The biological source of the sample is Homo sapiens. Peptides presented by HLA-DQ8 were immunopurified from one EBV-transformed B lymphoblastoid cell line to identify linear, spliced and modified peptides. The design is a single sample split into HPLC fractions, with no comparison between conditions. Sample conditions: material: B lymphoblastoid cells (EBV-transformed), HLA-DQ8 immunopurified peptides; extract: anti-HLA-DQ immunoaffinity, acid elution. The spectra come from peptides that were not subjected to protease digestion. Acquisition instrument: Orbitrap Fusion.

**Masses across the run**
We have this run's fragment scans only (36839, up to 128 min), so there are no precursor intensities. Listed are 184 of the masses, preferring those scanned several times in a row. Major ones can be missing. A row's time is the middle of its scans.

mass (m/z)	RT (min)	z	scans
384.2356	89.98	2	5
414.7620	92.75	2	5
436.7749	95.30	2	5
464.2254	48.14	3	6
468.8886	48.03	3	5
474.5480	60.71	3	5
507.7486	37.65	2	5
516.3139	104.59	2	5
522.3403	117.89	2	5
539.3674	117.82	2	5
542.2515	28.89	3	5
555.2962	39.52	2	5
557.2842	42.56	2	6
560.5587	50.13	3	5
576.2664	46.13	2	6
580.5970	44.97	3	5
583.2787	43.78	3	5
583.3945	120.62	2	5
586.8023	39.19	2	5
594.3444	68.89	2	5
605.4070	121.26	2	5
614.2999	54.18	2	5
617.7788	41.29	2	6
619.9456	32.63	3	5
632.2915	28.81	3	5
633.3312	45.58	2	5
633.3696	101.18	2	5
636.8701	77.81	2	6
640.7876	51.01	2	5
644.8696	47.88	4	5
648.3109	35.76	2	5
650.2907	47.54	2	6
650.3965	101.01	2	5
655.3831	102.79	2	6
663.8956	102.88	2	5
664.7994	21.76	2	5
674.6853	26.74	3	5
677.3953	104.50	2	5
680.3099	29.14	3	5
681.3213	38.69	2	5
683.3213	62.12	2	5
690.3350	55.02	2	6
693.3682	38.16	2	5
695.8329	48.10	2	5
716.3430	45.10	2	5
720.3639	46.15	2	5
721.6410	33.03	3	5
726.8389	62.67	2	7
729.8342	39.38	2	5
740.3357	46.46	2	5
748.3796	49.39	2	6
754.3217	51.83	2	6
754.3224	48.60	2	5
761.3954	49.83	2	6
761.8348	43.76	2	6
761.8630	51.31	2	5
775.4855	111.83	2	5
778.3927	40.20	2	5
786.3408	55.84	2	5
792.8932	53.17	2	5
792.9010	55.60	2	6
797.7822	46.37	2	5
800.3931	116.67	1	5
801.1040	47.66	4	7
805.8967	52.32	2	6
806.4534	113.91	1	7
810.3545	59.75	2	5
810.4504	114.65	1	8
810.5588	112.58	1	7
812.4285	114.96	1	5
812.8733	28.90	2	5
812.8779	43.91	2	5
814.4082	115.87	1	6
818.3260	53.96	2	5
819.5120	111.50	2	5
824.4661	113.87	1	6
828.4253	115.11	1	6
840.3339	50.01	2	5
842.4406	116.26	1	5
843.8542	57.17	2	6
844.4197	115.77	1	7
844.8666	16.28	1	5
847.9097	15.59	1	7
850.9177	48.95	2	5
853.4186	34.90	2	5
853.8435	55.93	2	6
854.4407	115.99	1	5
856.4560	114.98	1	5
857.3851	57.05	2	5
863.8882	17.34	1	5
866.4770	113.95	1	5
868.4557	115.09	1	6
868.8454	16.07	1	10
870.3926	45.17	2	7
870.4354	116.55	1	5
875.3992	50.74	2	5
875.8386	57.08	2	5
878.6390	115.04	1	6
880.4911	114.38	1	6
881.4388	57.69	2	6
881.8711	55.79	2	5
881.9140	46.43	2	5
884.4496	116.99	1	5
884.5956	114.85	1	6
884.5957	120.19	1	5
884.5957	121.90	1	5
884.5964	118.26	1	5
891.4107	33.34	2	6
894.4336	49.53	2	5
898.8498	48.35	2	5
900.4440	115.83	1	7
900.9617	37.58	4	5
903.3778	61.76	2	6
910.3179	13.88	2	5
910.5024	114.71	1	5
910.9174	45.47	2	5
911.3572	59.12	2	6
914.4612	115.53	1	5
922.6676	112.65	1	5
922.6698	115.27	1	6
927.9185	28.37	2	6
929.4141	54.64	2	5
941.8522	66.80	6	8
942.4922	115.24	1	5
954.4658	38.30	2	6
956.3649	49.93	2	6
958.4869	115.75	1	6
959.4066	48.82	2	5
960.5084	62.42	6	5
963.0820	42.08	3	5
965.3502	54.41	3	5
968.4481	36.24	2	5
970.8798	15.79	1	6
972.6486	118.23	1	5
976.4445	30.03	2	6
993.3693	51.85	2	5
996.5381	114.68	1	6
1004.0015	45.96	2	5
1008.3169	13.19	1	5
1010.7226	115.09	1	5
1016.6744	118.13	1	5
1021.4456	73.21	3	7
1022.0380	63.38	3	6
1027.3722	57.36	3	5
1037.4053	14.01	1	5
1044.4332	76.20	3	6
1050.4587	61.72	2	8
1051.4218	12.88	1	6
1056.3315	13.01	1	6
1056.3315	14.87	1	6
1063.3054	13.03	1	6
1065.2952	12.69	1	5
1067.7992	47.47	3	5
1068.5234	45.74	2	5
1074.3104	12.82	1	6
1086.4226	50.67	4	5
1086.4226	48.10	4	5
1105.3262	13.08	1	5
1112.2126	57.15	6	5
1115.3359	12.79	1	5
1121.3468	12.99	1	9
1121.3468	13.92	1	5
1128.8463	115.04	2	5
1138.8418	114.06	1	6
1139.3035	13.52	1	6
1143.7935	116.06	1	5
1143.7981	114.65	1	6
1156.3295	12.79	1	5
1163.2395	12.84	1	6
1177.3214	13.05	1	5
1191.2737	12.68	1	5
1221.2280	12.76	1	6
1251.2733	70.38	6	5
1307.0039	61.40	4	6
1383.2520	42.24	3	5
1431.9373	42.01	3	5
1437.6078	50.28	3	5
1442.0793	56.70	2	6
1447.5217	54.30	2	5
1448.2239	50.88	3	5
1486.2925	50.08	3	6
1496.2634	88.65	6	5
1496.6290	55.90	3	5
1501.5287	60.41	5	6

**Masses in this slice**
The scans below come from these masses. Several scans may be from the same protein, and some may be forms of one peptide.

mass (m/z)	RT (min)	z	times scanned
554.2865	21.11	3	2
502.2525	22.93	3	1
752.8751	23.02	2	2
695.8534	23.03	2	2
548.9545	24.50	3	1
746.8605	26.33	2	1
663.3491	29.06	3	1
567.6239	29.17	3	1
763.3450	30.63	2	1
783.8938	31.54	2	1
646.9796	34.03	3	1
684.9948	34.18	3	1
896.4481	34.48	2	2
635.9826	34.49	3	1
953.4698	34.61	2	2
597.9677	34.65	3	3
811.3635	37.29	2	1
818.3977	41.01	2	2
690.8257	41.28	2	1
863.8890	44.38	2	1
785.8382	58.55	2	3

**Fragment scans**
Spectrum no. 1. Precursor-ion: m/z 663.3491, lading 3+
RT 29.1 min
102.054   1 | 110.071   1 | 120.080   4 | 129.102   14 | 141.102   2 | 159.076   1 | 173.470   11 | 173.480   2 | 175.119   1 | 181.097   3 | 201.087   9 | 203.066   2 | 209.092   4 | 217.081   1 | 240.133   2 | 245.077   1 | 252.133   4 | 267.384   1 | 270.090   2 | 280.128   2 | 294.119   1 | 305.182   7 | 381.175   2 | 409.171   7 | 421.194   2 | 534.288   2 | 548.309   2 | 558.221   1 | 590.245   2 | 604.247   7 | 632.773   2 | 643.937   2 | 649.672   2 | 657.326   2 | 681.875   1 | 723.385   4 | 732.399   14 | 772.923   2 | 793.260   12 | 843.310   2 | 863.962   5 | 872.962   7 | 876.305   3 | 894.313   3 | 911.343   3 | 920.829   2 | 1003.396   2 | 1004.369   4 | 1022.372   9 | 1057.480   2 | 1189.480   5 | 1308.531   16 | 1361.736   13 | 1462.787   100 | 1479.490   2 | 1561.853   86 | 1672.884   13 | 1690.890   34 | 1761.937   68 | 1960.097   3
Putative peptide: EPAEVTTTVLVRRDHHGA 0.90
Protein: Intercellular adhesion molecule 1 (ICAM1, P05362)
Ion assignments:
a(1): 102.05
immonium H: 110.07
int. AE: 201.09
b(2)-H2O: 209.09
b(3)-H2O: 280.13
b(4)-H2O: 409.17
y(4): 421.19
y(13)-NH3²⁺: 723.39
y(14)-NH3²⁺: 772.92
y(16)-NH3²⁺: 872.96
y(12): 1361.74
y(13): 1462.79
y(14): 1561.85
y(15)-H2O: 1672.88
y(15): 1690.89
y(16): 1761.94

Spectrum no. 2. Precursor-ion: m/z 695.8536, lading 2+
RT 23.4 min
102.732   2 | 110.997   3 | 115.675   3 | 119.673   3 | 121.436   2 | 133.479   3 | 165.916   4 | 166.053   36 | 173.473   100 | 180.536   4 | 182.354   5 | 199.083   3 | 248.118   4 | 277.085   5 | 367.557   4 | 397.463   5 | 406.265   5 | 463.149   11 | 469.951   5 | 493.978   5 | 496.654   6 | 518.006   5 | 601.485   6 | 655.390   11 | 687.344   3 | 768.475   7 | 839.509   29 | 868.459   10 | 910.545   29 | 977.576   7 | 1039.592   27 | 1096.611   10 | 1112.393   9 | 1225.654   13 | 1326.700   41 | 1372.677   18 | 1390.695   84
Putative peptide: EARAKVIAAEGEM(+15.99) 0.50 or EARAKVLAAEGEM(+15.99) 0.50
Protein: Stomatin (STOM, P27105) (or a close relative)
Ion assignments for the first candidate:
y(1): 166.05
y(2)-H2O: 277.09
y(4)-H2O: 463.15
b(6): 655.39
parent-NH3²⁺: 687.34
b(7): 768.48
b(8): 839.51
b(9): 910.55
b(10): 1039.59
b(11): 1096.61
b(12): 1225.65
parent: 1390.70

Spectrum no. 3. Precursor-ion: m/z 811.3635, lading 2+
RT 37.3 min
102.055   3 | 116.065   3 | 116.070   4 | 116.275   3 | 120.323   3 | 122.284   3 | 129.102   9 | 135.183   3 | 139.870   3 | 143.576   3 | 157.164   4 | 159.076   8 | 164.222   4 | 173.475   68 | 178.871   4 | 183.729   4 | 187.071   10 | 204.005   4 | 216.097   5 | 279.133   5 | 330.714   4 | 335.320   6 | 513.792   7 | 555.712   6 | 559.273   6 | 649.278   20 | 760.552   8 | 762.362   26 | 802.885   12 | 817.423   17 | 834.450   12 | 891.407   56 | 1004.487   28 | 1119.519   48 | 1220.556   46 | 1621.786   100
Putative peptide: GESQTDIEITREED 0.99
Protein: T-complex protein 1 subunit gamma (CCT3, P49368)
Ion assignments:
immonium E: 102.06
a(2): 159.08
b(2): 187.07
int. SQ: 216.10
y(5): 649.28
y(6): 762.36
y(7): 891.41
y(8): 1004.49
y(9): 1119.52
y(10): 1220.56

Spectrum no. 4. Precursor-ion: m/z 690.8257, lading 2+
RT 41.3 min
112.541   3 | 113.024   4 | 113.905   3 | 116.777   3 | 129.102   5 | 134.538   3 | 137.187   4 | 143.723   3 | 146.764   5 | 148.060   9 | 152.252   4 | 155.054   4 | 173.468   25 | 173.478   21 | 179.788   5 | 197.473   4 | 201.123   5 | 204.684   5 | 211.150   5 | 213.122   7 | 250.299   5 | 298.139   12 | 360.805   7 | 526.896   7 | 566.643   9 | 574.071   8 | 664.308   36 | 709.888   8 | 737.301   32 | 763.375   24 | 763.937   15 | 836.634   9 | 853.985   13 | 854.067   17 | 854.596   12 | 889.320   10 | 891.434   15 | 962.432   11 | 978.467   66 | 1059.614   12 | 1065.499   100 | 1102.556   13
Putative peptide: DSLSSQVRTQME 0.99
Protein: Integral membrane protein 2C (ITM2C, Q9NQX7)
Ion assignments:
y(1): 148.06
int. SL: 201.12
b(3)-H2O: 298.14
y(5): 664.31
y(6): 763.38
y(7): 891.43
y(8): 978.47
y(9): 1065.50
b(10): 1102.56

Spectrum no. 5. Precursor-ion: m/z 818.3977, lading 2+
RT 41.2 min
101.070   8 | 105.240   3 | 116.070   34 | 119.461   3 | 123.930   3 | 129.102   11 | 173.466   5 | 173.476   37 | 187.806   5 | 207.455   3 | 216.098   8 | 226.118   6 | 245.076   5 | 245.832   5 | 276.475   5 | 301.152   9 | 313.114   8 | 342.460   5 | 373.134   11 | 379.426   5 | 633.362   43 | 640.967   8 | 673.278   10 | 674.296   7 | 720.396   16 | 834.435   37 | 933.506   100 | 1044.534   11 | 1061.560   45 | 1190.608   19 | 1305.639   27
Putative peptide: KVYELSNVQEDSQP 0.99
Protein: Intercellular adhesion molecule 1 (ICAM1, P05362)
Ion assignments:
immonium Q: 101.07
y(1): 116.07
int. SQ: 216.10
y(2)-H2O: 226.12
int. ED: 245.08
int. SNV: 301.15
int. QED: 373.13
b(5): 633.36
b(6): 720.40
b(7): 834.44
b(8): 933.51
b(9)-NH3: 1044.53
b(9): 1061.56
b(10): 1190.61
b(11): 1305.64

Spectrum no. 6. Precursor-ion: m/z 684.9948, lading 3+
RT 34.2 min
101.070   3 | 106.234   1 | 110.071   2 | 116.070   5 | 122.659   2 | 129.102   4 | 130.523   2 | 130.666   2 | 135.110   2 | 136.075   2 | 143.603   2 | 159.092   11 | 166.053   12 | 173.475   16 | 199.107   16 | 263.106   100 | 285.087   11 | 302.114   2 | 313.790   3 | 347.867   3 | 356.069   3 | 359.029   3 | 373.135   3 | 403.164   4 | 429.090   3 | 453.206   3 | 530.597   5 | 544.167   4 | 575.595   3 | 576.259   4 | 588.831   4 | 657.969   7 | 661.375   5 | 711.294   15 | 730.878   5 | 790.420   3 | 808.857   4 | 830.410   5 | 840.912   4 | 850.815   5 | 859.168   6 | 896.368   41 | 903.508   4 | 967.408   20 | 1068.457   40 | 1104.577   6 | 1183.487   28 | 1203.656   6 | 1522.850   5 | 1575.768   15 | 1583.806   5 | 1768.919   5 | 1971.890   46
Putative peptide: NRKVYELSNVQEDSQPM(+15.99) 0.99
Protein: Intercellular adhesion molecule 1 (ICAM1, P05362)
Ion assignments:
immonium Q: 101.07
immonium Y: 136.08
y(1): 166.05
y(2)-CH4SO: 199.11
y(2): 263.11
int. QED: 373.14
b(5): 661.38
b(12)²⁺: 730.88
b(6): 790.42
b(7): 903.51
b(9): 1104.58
b(10): 1203.66
b(13): 1575.77

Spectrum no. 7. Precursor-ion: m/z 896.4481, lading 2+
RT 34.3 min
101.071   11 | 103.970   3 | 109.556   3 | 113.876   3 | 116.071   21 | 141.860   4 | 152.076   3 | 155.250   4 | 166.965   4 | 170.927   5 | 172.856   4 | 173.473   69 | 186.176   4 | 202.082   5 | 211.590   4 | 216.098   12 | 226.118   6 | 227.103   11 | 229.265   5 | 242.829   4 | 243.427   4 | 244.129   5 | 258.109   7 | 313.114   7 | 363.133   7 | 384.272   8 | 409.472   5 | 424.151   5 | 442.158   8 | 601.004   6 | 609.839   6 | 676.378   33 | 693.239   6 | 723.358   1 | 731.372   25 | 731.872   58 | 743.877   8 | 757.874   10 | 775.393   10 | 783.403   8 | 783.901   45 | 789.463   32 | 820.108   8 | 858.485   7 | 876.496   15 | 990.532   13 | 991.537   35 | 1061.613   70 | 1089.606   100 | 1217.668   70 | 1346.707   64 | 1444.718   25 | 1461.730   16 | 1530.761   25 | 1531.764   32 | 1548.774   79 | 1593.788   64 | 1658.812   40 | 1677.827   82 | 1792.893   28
Against scan 5, this peptide measures about 156.10 Da heavier. Recurring here: that scan's y(1). Moved by the same mass: scan 5's b(5) to 789.46 (b(6) here), b(6) to 876.50 (b(7) here), b(7) to 990.53 (b(8) here), b(8) to 1089.61 (b(9) here), b(9) to 1217.67 (b(10) here).
Putative peptide: RKVYELSNVQEDSQP 0.99
Protein: Intercellular adhesion molecule 1 (ICAM1, P05362)
Ion assignments:
immonium Q: 101.07
y(1): 116.07
int. SN: 202.08
int. SQ: 216.10
y(2)-H2O: 226.12
y(2)-NH3: 227.10
y(2): 244.13
int. QE: 258.11
b(3): 384.27
b(5): 676.38
b(12)²⁺: 731.37
b(6): 789.46
b(7)-H2O: 858.49
b(7): 876.50
b(8): 990.53
a(9): 1061.61
b(9): 1089.61
b(10): 1217.67
b(11): 1346.71
b(12)-NH3: 1444.72
b(12): 1461.73
b(13)-H2O: 1530.76
b(13)-H2O+i: 1531.76
b(13): 1548.77
b(14)-H2O: 1658.81

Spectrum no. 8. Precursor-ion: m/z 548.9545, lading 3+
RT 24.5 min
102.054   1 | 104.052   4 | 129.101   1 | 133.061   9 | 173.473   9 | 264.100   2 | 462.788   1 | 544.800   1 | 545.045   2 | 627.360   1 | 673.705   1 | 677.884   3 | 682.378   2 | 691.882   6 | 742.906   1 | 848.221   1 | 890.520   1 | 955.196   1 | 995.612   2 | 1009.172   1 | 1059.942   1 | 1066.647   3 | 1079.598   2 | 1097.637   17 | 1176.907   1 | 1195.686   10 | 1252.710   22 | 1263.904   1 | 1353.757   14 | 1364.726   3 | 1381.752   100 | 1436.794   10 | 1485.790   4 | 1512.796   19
Putative peptide: REARAKVIAAEGEMN 0.50 or REARAKVLAAEGEMN 0.50
Protein: Stomatin (STOM, P27105) (or a close relative)
Ion assignments for the first candidate:
immonium E: 102.05
immonium M: 104.05
y(1): 133.06
y(2): 264.10
b(8)²⁺: 462.79
b(13)-H2O²⁺: 682.38
b(9): 995.61
b(10): 1066.65
b(11): 1195.69
b(12): 1252.71
a(13): 1353.76
b(13)-NH3: 1364.73
b(13): 1381.75
b(14): 1512.80

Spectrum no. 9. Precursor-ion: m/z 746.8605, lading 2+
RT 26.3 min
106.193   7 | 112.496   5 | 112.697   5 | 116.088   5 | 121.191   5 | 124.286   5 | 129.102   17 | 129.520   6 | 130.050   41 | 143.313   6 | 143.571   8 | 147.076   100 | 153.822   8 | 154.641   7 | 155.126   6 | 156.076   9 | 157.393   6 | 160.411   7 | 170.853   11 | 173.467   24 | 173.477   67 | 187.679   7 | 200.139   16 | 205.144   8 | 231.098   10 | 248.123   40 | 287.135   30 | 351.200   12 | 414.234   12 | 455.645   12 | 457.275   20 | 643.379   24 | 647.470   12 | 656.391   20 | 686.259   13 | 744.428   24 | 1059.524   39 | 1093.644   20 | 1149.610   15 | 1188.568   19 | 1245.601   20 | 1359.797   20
Putative peptide: AKASVSVTAEDEGTQ 0.99
Protein: Intercellular adhesion molecule 1 (ICAM1, P05362)
Ion assignments:
y(1)-NH3: 130.05
y(1): 147.08
b(2): 200.14
y(2)-NH3: 231.10
y(2): 248.12
y(3)-H2O: 287.14
b(5): 457.28
b(7): 643.38
b(8): 744.43
b(11): 1059.52
b(12): 1188.57
b(13): 1245.60

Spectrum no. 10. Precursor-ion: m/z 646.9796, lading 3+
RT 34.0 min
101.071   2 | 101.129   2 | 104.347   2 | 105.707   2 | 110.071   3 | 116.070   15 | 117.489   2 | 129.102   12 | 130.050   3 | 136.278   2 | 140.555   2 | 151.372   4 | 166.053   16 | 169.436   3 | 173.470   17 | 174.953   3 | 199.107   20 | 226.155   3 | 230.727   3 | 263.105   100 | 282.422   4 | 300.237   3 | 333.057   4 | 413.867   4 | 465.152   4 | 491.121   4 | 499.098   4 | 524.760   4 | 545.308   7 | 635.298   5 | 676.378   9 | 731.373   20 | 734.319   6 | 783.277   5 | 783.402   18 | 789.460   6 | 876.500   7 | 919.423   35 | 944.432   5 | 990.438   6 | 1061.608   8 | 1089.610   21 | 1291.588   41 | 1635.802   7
Against scan 6, the neutral mass is about 114.05 Da lighter. Recurring here: that scan's y(1) and y(2). Shifted by that mass: that scan's b(6) to 676.38 (b(5) here), b(7) to 789.46 (b(6) here), b(10) to 1089.61 (b(9) here).
Putative peptide: RKVYELSNVQEDSQPM(+15.99) 0.90
Protein: Intercellular adhesion molecule 1 (ICAM1, P05362)
Ion assignments:
immonium Q: 101.07
y(1): 166.05
y(2)-CH4SO: 199.11
y(2): 263.11
b(9)²⁺: 545.31
b(5): 676.38
b(12)²⁺: 731.37
b(6): 789.46
b(7): 876.50
a(9): 1061.61
b(9): 1089.61

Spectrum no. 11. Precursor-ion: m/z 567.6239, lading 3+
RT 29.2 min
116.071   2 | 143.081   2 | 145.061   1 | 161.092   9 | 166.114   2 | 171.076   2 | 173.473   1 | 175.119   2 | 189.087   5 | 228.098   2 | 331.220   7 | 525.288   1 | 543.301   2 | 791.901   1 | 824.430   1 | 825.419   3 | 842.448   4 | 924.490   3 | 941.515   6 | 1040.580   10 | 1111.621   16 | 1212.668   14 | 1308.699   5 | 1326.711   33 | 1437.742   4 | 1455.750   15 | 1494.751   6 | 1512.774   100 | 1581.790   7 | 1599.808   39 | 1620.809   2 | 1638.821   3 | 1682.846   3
Putative peptide: TSGENTAVVAVEPDRR 0.99
Protein: Syndecan-1 (SDC1, P18827)
Ion assignments:
int. SG: 145.06
a(2): 161.09
y(2)²⁺: 166.11
b(2)-H2O: 171.08
y(1): 175.12
b(2): 189.09
b(3)-H2O: 228.10
y(2): 331.22
y(4)-H2O: 525.29
y(4): 543.30
y(15)-NH3²⁺: 791.90
y(7)-H2O: 824.43
y(7)-NH3: 825.42
y(7): 842.45
y(8)-NH3: 924.49
y(8): 941.52
y(9): 1040.58
y(10): 1111.62
y(11): 1212.67
y(12)-H2O: 1308.70
y(12): 1326.71
y(13)-H2O: 1437.74
y(13): 1455.75
y(14): 1512.77
y(15)-H2O: 1581.79
y(15): 1599.81

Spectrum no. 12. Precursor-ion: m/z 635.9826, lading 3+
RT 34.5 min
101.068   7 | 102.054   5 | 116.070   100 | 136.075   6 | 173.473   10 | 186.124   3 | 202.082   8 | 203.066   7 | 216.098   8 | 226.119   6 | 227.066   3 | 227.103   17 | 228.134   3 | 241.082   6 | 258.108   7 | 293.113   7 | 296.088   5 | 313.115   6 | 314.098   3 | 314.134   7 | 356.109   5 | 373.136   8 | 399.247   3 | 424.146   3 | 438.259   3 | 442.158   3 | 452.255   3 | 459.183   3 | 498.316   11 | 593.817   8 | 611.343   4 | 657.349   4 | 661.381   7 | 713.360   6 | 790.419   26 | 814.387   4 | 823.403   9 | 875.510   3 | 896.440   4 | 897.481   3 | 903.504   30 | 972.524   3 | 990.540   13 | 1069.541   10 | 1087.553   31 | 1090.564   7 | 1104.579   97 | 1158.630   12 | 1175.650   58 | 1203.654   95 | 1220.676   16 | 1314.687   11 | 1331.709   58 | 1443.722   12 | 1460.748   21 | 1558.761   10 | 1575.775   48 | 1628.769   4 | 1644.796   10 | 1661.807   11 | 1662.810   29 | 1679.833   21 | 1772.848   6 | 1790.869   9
Against scan 7, this peptide measures about 114.04 Da heavier. The peaks in common include scan 7's y(1). Moved by the same mass: scan 7's b(3) to 498.32 (b(4) here), b(5) to 790.42 (b(6) here), b(6) to 903.50 (b(7) here), b(7) to 990.54 (b(8) here), b(8) to 1104.58 (b(9) here).
Putative peptide: NRKVYELSNVQEDSQP 0.99
Protein: Intercellular adhesion molecule 1 (ICAM1, P05362)
Ion assignments:
immonium E: 102.05
y(1): 116.07
immonium Y: 136.08
int. SN: 202.08
int. DS: 203.07
int. SQ: 216.10
y(2)-H2O: 226.12
y(2)-NH3: 227.10
int. VQ: 228.13
int. QE: 258.11
int. YE: 293.11
y(3)-NH3: 314.13
int. QED: 373.14
b(3): 399.25
b(7)²⁺: 452.26
b(4): 498.32
b(10)-NH3²⁺: 593.82
b(11)-H2O²⁺: 657.35
b(5): 661.38
b(6): 790.42
b(14)-NH3²⁺: 823.40
a(7): 875.51
y(15)²⁺: 896.44
b(7): 903.50
b(8)-H2O: 972.52
b(8): 990.54
b(9)-NH3: 1087.55
b(9): 1104.58
a(10): 1175.65
b(10): 1203.65
b(11)-NH3: 1314.69
b(11): 1331.71
b(12)-NH3: 1443.72
b(12): 1460.75
b(13)-NH3: 1558.76
b(13): 1575.78
b(14)-H2O: 1644.80
b(14): 1662.81
b(15)-H2O: 1772.85
b(15): 1790.87

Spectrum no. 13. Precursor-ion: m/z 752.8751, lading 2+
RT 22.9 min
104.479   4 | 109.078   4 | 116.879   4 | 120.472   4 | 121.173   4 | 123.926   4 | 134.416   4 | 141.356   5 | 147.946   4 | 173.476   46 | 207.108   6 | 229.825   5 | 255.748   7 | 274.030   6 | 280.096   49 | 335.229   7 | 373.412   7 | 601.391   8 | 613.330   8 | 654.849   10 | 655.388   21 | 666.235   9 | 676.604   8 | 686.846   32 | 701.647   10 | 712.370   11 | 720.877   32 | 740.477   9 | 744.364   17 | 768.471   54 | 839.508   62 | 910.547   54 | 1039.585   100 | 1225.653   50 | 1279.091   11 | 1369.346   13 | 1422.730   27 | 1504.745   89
Putative peptide: EARAKVIAAEGEM(+15.99)N 0.50 or EARAKVLAAEGEM(+15.99)N 0.50
Protein: Stomatin (STOM, P27105) (or a close relative)
Ion assignments for the first candidate:
y(2): 280.10
b(12)²⁺: 613.33
b(6): 655.39
y(6): 666.24
b(13)²⁺: 686.85
parent-CH4SO²⁺: 720.88
a(7): 740.48
parent-NH3²⁺: 744.36
b(7): 768.47
b(8): 839.51
b(9): 910.55
b(10): 1039.59
b(12): 1225.65
parent: 1504.75

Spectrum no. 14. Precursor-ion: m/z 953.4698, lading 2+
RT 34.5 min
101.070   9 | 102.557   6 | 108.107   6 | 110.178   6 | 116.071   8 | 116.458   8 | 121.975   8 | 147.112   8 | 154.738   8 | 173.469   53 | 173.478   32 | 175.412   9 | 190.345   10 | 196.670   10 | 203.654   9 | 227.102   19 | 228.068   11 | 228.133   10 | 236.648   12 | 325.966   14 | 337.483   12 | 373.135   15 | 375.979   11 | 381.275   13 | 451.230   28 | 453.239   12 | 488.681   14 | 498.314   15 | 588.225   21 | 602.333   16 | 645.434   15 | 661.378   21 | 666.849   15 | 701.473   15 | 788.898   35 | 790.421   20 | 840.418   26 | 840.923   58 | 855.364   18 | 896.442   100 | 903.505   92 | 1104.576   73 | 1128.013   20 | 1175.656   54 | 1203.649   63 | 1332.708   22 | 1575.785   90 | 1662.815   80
Same neutral mass as scan 12, at another charge and at about the same time. The peaks in common include that scan's b(6), b(7), b(9), b(10), b(13), b(14), y(1) and y(15)²⁺.
Putative peptide: NRKVYELSNVQEDSQP 0.95
Protein: Intercellular adhesion molecule 1 (ICAM1, P05362)
Ion assignments:
immonium Q: 101.07
y(1): 116.07
y(2)-NH3: 227.10
int. VQ: 228.13
int. QED: 373.14
b(4): 498.31
b(10)²⁺: 602.33
b(5): 661.38
b(6): 790.42
y(15)²⁺: 896.44
b(7): 903.51
b(9): 1104.58
a(10): 1175.66
b(10): 1203.65
b(13): 1575.79
b(14): 1662.82

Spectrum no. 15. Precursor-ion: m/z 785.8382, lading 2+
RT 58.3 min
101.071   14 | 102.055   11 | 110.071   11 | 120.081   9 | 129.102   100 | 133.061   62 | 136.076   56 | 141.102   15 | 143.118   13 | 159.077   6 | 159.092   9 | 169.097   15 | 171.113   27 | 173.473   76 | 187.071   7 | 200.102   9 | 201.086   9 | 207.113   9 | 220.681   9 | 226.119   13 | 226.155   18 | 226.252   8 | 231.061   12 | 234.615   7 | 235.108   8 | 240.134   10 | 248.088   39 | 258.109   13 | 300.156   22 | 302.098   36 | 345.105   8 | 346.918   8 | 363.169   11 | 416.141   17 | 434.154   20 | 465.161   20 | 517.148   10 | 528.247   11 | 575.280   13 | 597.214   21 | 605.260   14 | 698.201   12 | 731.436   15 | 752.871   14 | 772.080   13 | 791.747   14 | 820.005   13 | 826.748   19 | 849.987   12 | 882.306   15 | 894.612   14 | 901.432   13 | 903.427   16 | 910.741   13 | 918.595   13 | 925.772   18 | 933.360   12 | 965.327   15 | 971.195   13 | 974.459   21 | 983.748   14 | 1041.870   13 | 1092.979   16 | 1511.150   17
Putative peptide: AVEFQEAQAYADDN 0.99
Protein: Ras-related protein Rab-5C (RAB5C, P51148)
Ion assignments:
immonium Q: 101.07
immonium E: 102.06
immonium F: 120.08
y(1): 133.06
immonium Y: 136.08
a(2): 143.12
b(2): 171.11
y(2)-NH3: 231.06
y(2): 248.09
b(3): 300.16
int. ADD: 302.10
y(3)-H2O: 345.11
int. QAY: 363.17
y(4)-H2O: 416.14
y(4): 434.15
int. YADD: 465.16
b(5): 575.28
y(5): 597.21
b(8): 903.43
b(9): 974.46

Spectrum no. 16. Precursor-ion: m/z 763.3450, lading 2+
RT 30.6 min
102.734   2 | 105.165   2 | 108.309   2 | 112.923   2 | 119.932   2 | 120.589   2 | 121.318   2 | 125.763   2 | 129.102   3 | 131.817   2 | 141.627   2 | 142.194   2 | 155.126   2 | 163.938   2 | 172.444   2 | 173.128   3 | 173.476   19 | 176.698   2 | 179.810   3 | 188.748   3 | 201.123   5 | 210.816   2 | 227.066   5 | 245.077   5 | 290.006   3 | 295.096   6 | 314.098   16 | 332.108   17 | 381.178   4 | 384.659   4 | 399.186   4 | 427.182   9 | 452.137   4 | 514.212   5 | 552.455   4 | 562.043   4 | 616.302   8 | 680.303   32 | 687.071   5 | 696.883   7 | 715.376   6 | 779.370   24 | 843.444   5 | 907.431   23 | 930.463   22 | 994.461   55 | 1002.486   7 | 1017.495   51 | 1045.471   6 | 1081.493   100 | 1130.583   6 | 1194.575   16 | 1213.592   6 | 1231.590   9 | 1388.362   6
Putative peptide: EDSLSSQVRTQM(+15.99)E 0.99
Protein: Integral membrane protein 2C (ITM2C, Q9NQX7)
Ion assignments:
int. SL-CO: 173.13
int. SL: 201.12
b(2)-H2O: 227.07
b(2): 245.08
y(2): 295.10
b(3)-H2O: 314.10
b(3): 332.11
b(4)-H2O: 427.18
b(5)-H2O: 514.21
b(11)²⁺: 616.30
y(5): 680.30
y(6)-CH4SO: 715.38
y(6): 779.37
y(7): 907.43
y(8)-CH4SO: 930.46
y(8): 994.46
b(9): 1002.49
y(9)-CH4SO: 1017.50
y(9): 1081.49
y(10)-CH4SO: 1130.58
y(10): 1194.58
b(11): 1231.59

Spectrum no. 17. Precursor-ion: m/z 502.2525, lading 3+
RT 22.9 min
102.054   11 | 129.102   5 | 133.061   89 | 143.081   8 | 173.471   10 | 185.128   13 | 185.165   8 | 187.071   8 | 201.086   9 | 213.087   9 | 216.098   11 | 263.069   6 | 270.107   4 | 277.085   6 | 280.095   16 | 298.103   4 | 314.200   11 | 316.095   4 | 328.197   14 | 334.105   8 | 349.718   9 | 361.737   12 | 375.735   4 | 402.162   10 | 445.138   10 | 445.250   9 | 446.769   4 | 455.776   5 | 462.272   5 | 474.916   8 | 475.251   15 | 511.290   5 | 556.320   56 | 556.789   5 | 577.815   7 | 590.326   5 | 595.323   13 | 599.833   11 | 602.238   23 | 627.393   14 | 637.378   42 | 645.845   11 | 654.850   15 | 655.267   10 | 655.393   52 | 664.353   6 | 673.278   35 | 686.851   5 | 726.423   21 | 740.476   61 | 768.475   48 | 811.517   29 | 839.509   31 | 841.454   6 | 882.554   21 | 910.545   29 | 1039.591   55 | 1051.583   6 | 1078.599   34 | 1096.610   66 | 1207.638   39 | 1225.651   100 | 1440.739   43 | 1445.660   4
Putative peptide: EARAKVIAAEGEM(+15.99)N 0.50 or EARAKVLAAEGEM(+15.99)N 0.50
Protein: Stomatin (STOM, P27105) (or a close relative)
Ion assignments for the first candidate:
a(1): 102.05
y(1): 133.06
int. AA: 143.08
int. IA: 185.13
int. EG: 187.07
b(2): 201.09
y(2)-CH4SO: 216.10
y(2)-NH3: 263.07
int. EM(+15.99): 277.09
y(2): 280.10
int. GEM(+15.99)-H2O: 316.10
b(6)²⁺: 328.20
int. GEM(+15.99): 334.11
b(7)-H2O²⁺: 375.74
y(4)-CH4SO: 402.16
b(9)-H2O²⁺: 446.77
b(9)²⁺: 455.78
b(10)-H2O²⁺: 511.29
b(5): 556.32
y(6)-CH4SO: 602.24
a(6): 627.39
b(6)-H2O: 637.38
b(6): 655.39
y(7)-CH4SO: 673.28
b(13)²⁺: 686.85
a(7): 740.48
b(7): 768.48
a(8): 811.52
b(8): 839.51
a(9): 882.55
b(9): 910.55
b(10): 1039.59
b(11)-H2O: 1078.60
b(11): 1096.61
b(12)-H2O: 1207.64
b(12): 1225.65

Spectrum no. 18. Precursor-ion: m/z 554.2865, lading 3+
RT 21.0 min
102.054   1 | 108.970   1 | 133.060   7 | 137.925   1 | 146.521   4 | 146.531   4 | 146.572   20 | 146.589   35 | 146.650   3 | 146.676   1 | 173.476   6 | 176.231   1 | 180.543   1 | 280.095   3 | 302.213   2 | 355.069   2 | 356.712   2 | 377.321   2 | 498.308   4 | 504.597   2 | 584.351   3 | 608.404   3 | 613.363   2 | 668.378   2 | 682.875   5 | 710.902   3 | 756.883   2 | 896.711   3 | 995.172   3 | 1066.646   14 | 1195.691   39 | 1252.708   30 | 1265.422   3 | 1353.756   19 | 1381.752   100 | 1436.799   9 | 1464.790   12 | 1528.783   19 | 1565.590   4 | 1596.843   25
Putative peptide: REARAKVIAAEGEM(+15.99)N 0.50 or REARAKVLAAEGEM(+15.99)N 0.50
Protein: Stomatin (STOM, P27105) (or a close relative)
Ion assignments for the first candidate:
immonium E: 102.05
y(1): 133.06
y(2): 280.10
b(6)²⁺: 356.71
b(9)²⁺: 498.31
b(10): 1066.65
b(11): 1195.69
b(12): 1252.71
a(13): 1353.76
b(13): 1381.75
b(14)-CH4SO: 1464.79
b(14): 1528.78

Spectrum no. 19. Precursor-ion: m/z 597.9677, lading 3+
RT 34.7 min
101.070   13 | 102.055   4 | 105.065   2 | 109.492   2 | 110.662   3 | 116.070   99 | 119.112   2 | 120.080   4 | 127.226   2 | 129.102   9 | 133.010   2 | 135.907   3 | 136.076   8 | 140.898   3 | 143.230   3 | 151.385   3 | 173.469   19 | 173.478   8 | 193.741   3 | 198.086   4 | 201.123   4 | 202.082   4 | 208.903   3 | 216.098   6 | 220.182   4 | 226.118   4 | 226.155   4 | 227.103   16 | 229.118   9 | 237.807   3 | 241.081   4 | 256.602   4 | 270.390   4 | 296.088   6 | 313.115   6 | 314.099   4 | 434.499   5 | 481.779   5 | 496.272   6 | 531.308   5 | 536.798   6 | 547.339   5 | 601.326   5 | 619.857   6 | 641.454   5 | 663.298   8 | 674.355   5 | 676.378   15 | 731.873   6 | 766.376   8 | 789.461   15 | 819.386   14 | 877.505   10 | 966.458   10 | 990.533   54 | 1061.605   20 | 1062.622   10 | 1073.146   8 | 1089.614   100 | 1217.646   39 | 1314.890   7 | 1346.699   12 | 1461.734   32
Same neutral mass as scan 7, in a different charge state and at about the same time. The peaks in common include scan 7's b(5), b(6), b(8), b(9), b(10), b(11), b(12) and y(1).
Putative peptide: RKVYELSNVQEDSQP 0.99
Protein: Intercellular adhesion molecule 1 (ICAM1, P05362)
Ion assignments:
immonium Q: 101.07
immonium E: 102.06
y(1): 116.07
immonium Y: 136.08
int. SQ-H2O: 198.09
int. LS: 201.12
int. SN: 202.08
int. SQ: 216.10
y(2)-H2O: 226.12
y(2)-NH3: 227.10
b(9)-NH3²⁺: 536.80
b(4): 547.34
b(5): 676.38
b(13)-NH3²⁺: 766.38
b(6): 789.46
b(8): 990.53
a(9): 1061.61
b(9): 1089.61
b(10): 1217.65
b(11): 1346.70
b(12): 1461.73

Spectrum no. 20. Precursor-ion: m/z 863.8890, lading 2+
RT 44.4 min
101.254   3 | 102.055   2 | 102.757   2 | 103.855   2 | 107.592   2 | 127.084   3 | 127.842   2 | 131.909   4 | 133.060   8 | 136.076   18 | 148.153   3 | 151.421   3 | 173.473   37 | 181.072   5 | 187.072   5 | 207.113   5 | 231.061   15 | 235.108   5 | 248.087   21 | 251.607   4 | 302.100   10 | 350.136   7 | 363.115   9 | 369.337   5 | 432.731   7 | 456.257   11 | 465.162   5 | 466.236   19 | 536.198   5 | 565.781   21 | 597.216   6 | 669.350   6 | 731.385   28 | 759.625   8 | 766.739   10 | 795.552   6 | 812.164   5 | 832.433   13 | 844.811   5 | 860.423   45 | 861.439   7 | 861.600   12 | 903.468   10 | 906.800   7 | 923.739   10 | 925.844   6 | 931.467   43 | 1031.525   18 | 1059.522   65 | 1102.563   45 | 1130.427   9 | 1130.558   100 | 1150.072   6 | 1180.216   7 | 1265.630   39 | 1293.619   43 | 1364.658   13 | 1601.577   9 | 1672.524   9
Relative to scan 15, the neutral mass is about 156.10 Da heavier. Shared peaks include scan 15's y(1), y(2) and y(5). Moved by the same mass: scan 15's b(3) to 456.26 (b(4) here), b(5) to 731.39 (b(6) here), b(8) to 1059.52 (b(9) here), b(9) to 1130.56 (b(10) here).
Putative peptide: RAVEFQEAQAYADDN 0.99
Protein: Ras-related protein Rab-5C (RAB5C, P51148)
Ion assignments:
immonium E: 102.06
y(1): 133.06
immonium Y: 136.08
int. AD: 187.07
int. AY-CO: 207.11
y(2)-NH3: 231.06
int. AY: 235.11
y(2): 248.09
int. ADD: 302.10
int. YAD: 350.14
y(3): 363.12
b(4): 456.26
int. YADD: 465.16
b(8)²⁺: 466.24
b(10)²⁺: 565.78
y(5): 597.22
b(6): 731.39
a(7): 832.43
b(7): 860.42
a(8): 903.47
b(8): 931.47
a(9): 1031.53
b(9): 1059.52
a(10): 1102.56
b(10): 1130.56
a(11): 1265.63
b(11): 1293.62
b(12): 1364.66

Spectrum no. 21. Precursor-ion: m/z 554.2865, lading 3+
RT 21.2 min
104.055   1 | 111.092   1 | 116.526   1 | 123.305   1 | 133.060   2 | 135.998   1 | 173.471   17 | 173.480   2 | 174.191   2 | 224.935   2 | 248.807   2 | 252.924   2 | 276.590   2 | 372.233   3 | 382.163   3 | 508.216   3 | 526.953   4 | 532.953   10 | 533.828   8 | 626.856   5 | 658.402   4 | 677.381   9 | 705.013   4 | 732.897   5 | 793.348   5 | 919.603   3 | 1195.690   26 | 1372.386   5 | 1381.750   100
Putative peptide: REARAKVIAAEGEM(+15.99)N 0.45 or REARAKVLAAEGEM(+15.99)N 0.45
Protein: Stomatin (STOM, P27105) (or a close relative)
Ion assignments for the first candidate:
immonium M: 104.06
y(1): 133.06
parent-CH4SO³⁺: 532.95
b(10)²⁺: 533.83
b(12)²⁺: 626.86
b(11): 1195.69
b(13): 1381.75

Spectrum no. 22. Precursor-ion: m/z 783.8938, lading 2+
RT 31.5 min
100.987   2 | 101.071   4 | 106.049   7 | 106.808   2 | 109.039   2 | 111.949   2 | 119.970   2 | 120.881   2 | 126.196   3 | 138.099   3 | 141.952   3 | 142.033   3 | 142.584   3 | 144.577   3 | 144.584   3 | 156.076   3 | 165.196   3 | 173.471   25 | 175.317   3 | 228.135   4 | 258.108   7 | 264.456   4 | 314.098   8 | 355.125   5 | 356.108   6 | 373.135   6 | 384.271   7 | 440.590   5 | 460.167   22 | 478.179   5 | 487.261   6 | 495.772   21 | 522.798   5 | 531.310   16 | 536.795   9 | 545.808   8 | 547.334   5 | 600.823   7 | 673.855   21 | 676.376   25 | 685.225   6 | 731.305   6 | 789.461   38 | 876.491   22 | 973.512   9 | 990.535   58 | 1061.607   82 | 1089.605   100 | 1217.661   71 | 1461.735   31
Compared with scan 19, this peptide measures about 225.11 Da lighter. Shared peaks include scan 19's b(4), b(5), b(6), b(8), b(9), b(10) and b(12).
Putative peptide: RKVYELSNVQEDS 0.99
Protein: Intercellular adhesion molecule 1 (ICAM1, P05362)
Ion assignments:
immonium Q: 101.07
y(1): 106.05
int. VQ: 228.14
int. QE: 258.11
int. QED-H2O: 355.13
int. QED: 373.14
b(3): 384.27
y(4)-H2O: 460.17
y(4): 478.18
b(8)-NH3²⁺: 487.26
b(8)²⁺: 495.77
b(9)-NH3²⁺: 536.80
b(4): 547.33
b(10)-NH3²⁺: 600.82
b(11)²⁺: 673.86
b(5): 676.38
b(6): 789.46
b(7): 876.49
b(8)-NH3: 973.51
b(8): 990.54
a(9): 1061.61
b(9): 1089.61
b(10): 1217.66
b(12): 1461.74

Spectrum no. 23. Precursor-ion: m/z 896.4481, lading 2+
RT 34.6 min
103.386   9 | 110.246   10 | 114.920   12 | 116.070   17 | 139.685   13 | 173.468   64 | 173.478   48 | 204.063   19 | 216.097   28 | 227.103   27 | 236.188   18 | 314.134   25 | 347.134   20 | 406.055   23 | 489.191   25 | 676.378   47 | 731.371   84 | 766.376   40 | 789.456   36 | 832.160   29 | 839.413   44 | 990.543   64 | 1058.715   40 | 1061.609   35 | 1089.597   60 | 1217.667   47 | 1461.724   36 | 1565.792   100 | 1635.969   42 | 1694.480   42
Same precursor as scan 7 and at about the same time. The peaks in common include that scan's b(5), b(6), b(8), b(9), b(10), b(12), b(12)²⁺ and y(1).
Putative peptide: RKVYELSNVQEDSQP 0.99
Protein: Intercellular adhesion molecule 1 (ICAM1, P05362)
Ion assignments:
y(1): 116.07
int. SQ: 216.10
y(2)-NH3: 227.10
y(3)-NH3: 314.13
b(5): 676.38
b(12)²⁺: 731.37
b(13)-NH3²⁺: 766.38
b(6): 789.46
b(8): 990.54
a(9): 1061.61
b(9): 1089.60
b(10): 1217.67
b(12): 1461.72

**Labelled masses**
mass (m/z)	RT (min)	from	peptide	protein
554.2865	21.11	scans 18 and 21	REARAKVIAAEGEM(+15.99)N (I or L uncertain)	STOM (or a close relative)
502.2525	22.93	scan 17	EARAKVIAAEGEM(+15.99)N (I or L uncertain)	STOM (or a close relative)
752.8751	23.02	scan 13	EARAKVIAAEGEM(+15.99)N (I or L uncertain)	STOM (or a close relative)
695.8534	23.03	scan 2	EARAKVIAAEGEM(+15.99) (I or L uncertain)	STOM (or a close relative)
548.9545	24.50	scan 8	REARAKVIAAEGEMN (I or L uncertain)	STOM (or a close relative)
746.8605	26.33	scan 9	AKASVSVTAEDEGTQ	ICAM1
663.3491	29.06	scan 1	EPAEVTTTVLVRRDHHGA	ICAM1
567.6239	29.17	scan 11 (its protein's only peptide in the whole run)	TSGENTAVVAVEPDRR	SDC1 (rests on one peptide)
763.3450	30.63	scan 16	EDSLSSQVRTQM(+15.99)E	ITM2C
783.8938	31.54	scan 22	RKVYELSNVQEDS	ICAM1
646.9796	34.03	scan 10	RKVYELSNVQEDSQPM(+15.99)	ICAM1
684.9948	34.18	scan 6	NRKVYELSNVQEDSQPM(+15.99)	ICAM1
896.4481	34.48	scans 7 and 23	RKVYELSNVQEDSQP	ICAM1
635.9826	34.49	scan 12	NRKVYELSNVQEDSQP	ICAM1
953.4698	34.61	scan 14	NRKVYELSNVQEDSQP	ICAM1
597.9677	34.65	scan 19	RKVYELSNVQEDSQP	ICAM1
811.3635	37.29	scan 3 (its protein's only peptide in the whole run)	GESQTDIEITREED	CCT3 (rests on one peptide)
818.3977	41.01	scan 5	KVYELSNVQEDSQP	ICAM1
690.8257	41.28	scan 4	DSLSSQVRTQME	ITM2C
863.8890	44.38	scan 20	RAVEFQEAQAYADDN	RAB5C
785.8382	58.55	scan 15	AVEFQEAQAYADDN	RAB5C

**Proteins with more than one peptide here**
- Scans 1, 5, 6, 7, 9, 10, 12, 14, 19, 22 and 23: 8 peptides of Intercellular adhesion molecule 1 (ICAM1, P05362). These scans cover residues 75-91, 165-182 and 272-286 of its 532 residues.
- Scans 2, 8, 13, 17, 18 and 21: 3 peptides of Stomatin (STOM, P27105). These scans cover residues 215-229 of its 288 residues. Each could also come from a close relative.
- Scans 4 and 16: 2 peptides of Integral membrane protein 2C (ITM2C, Q9NQX7). These scans cover residues 101-113 of its 267 residues.
- Scans 15 and 20: 2 peptides of Ras-related protein Rab-5C (RAB5C, P51148). These scans cover residues 142-156 of its 216 residues.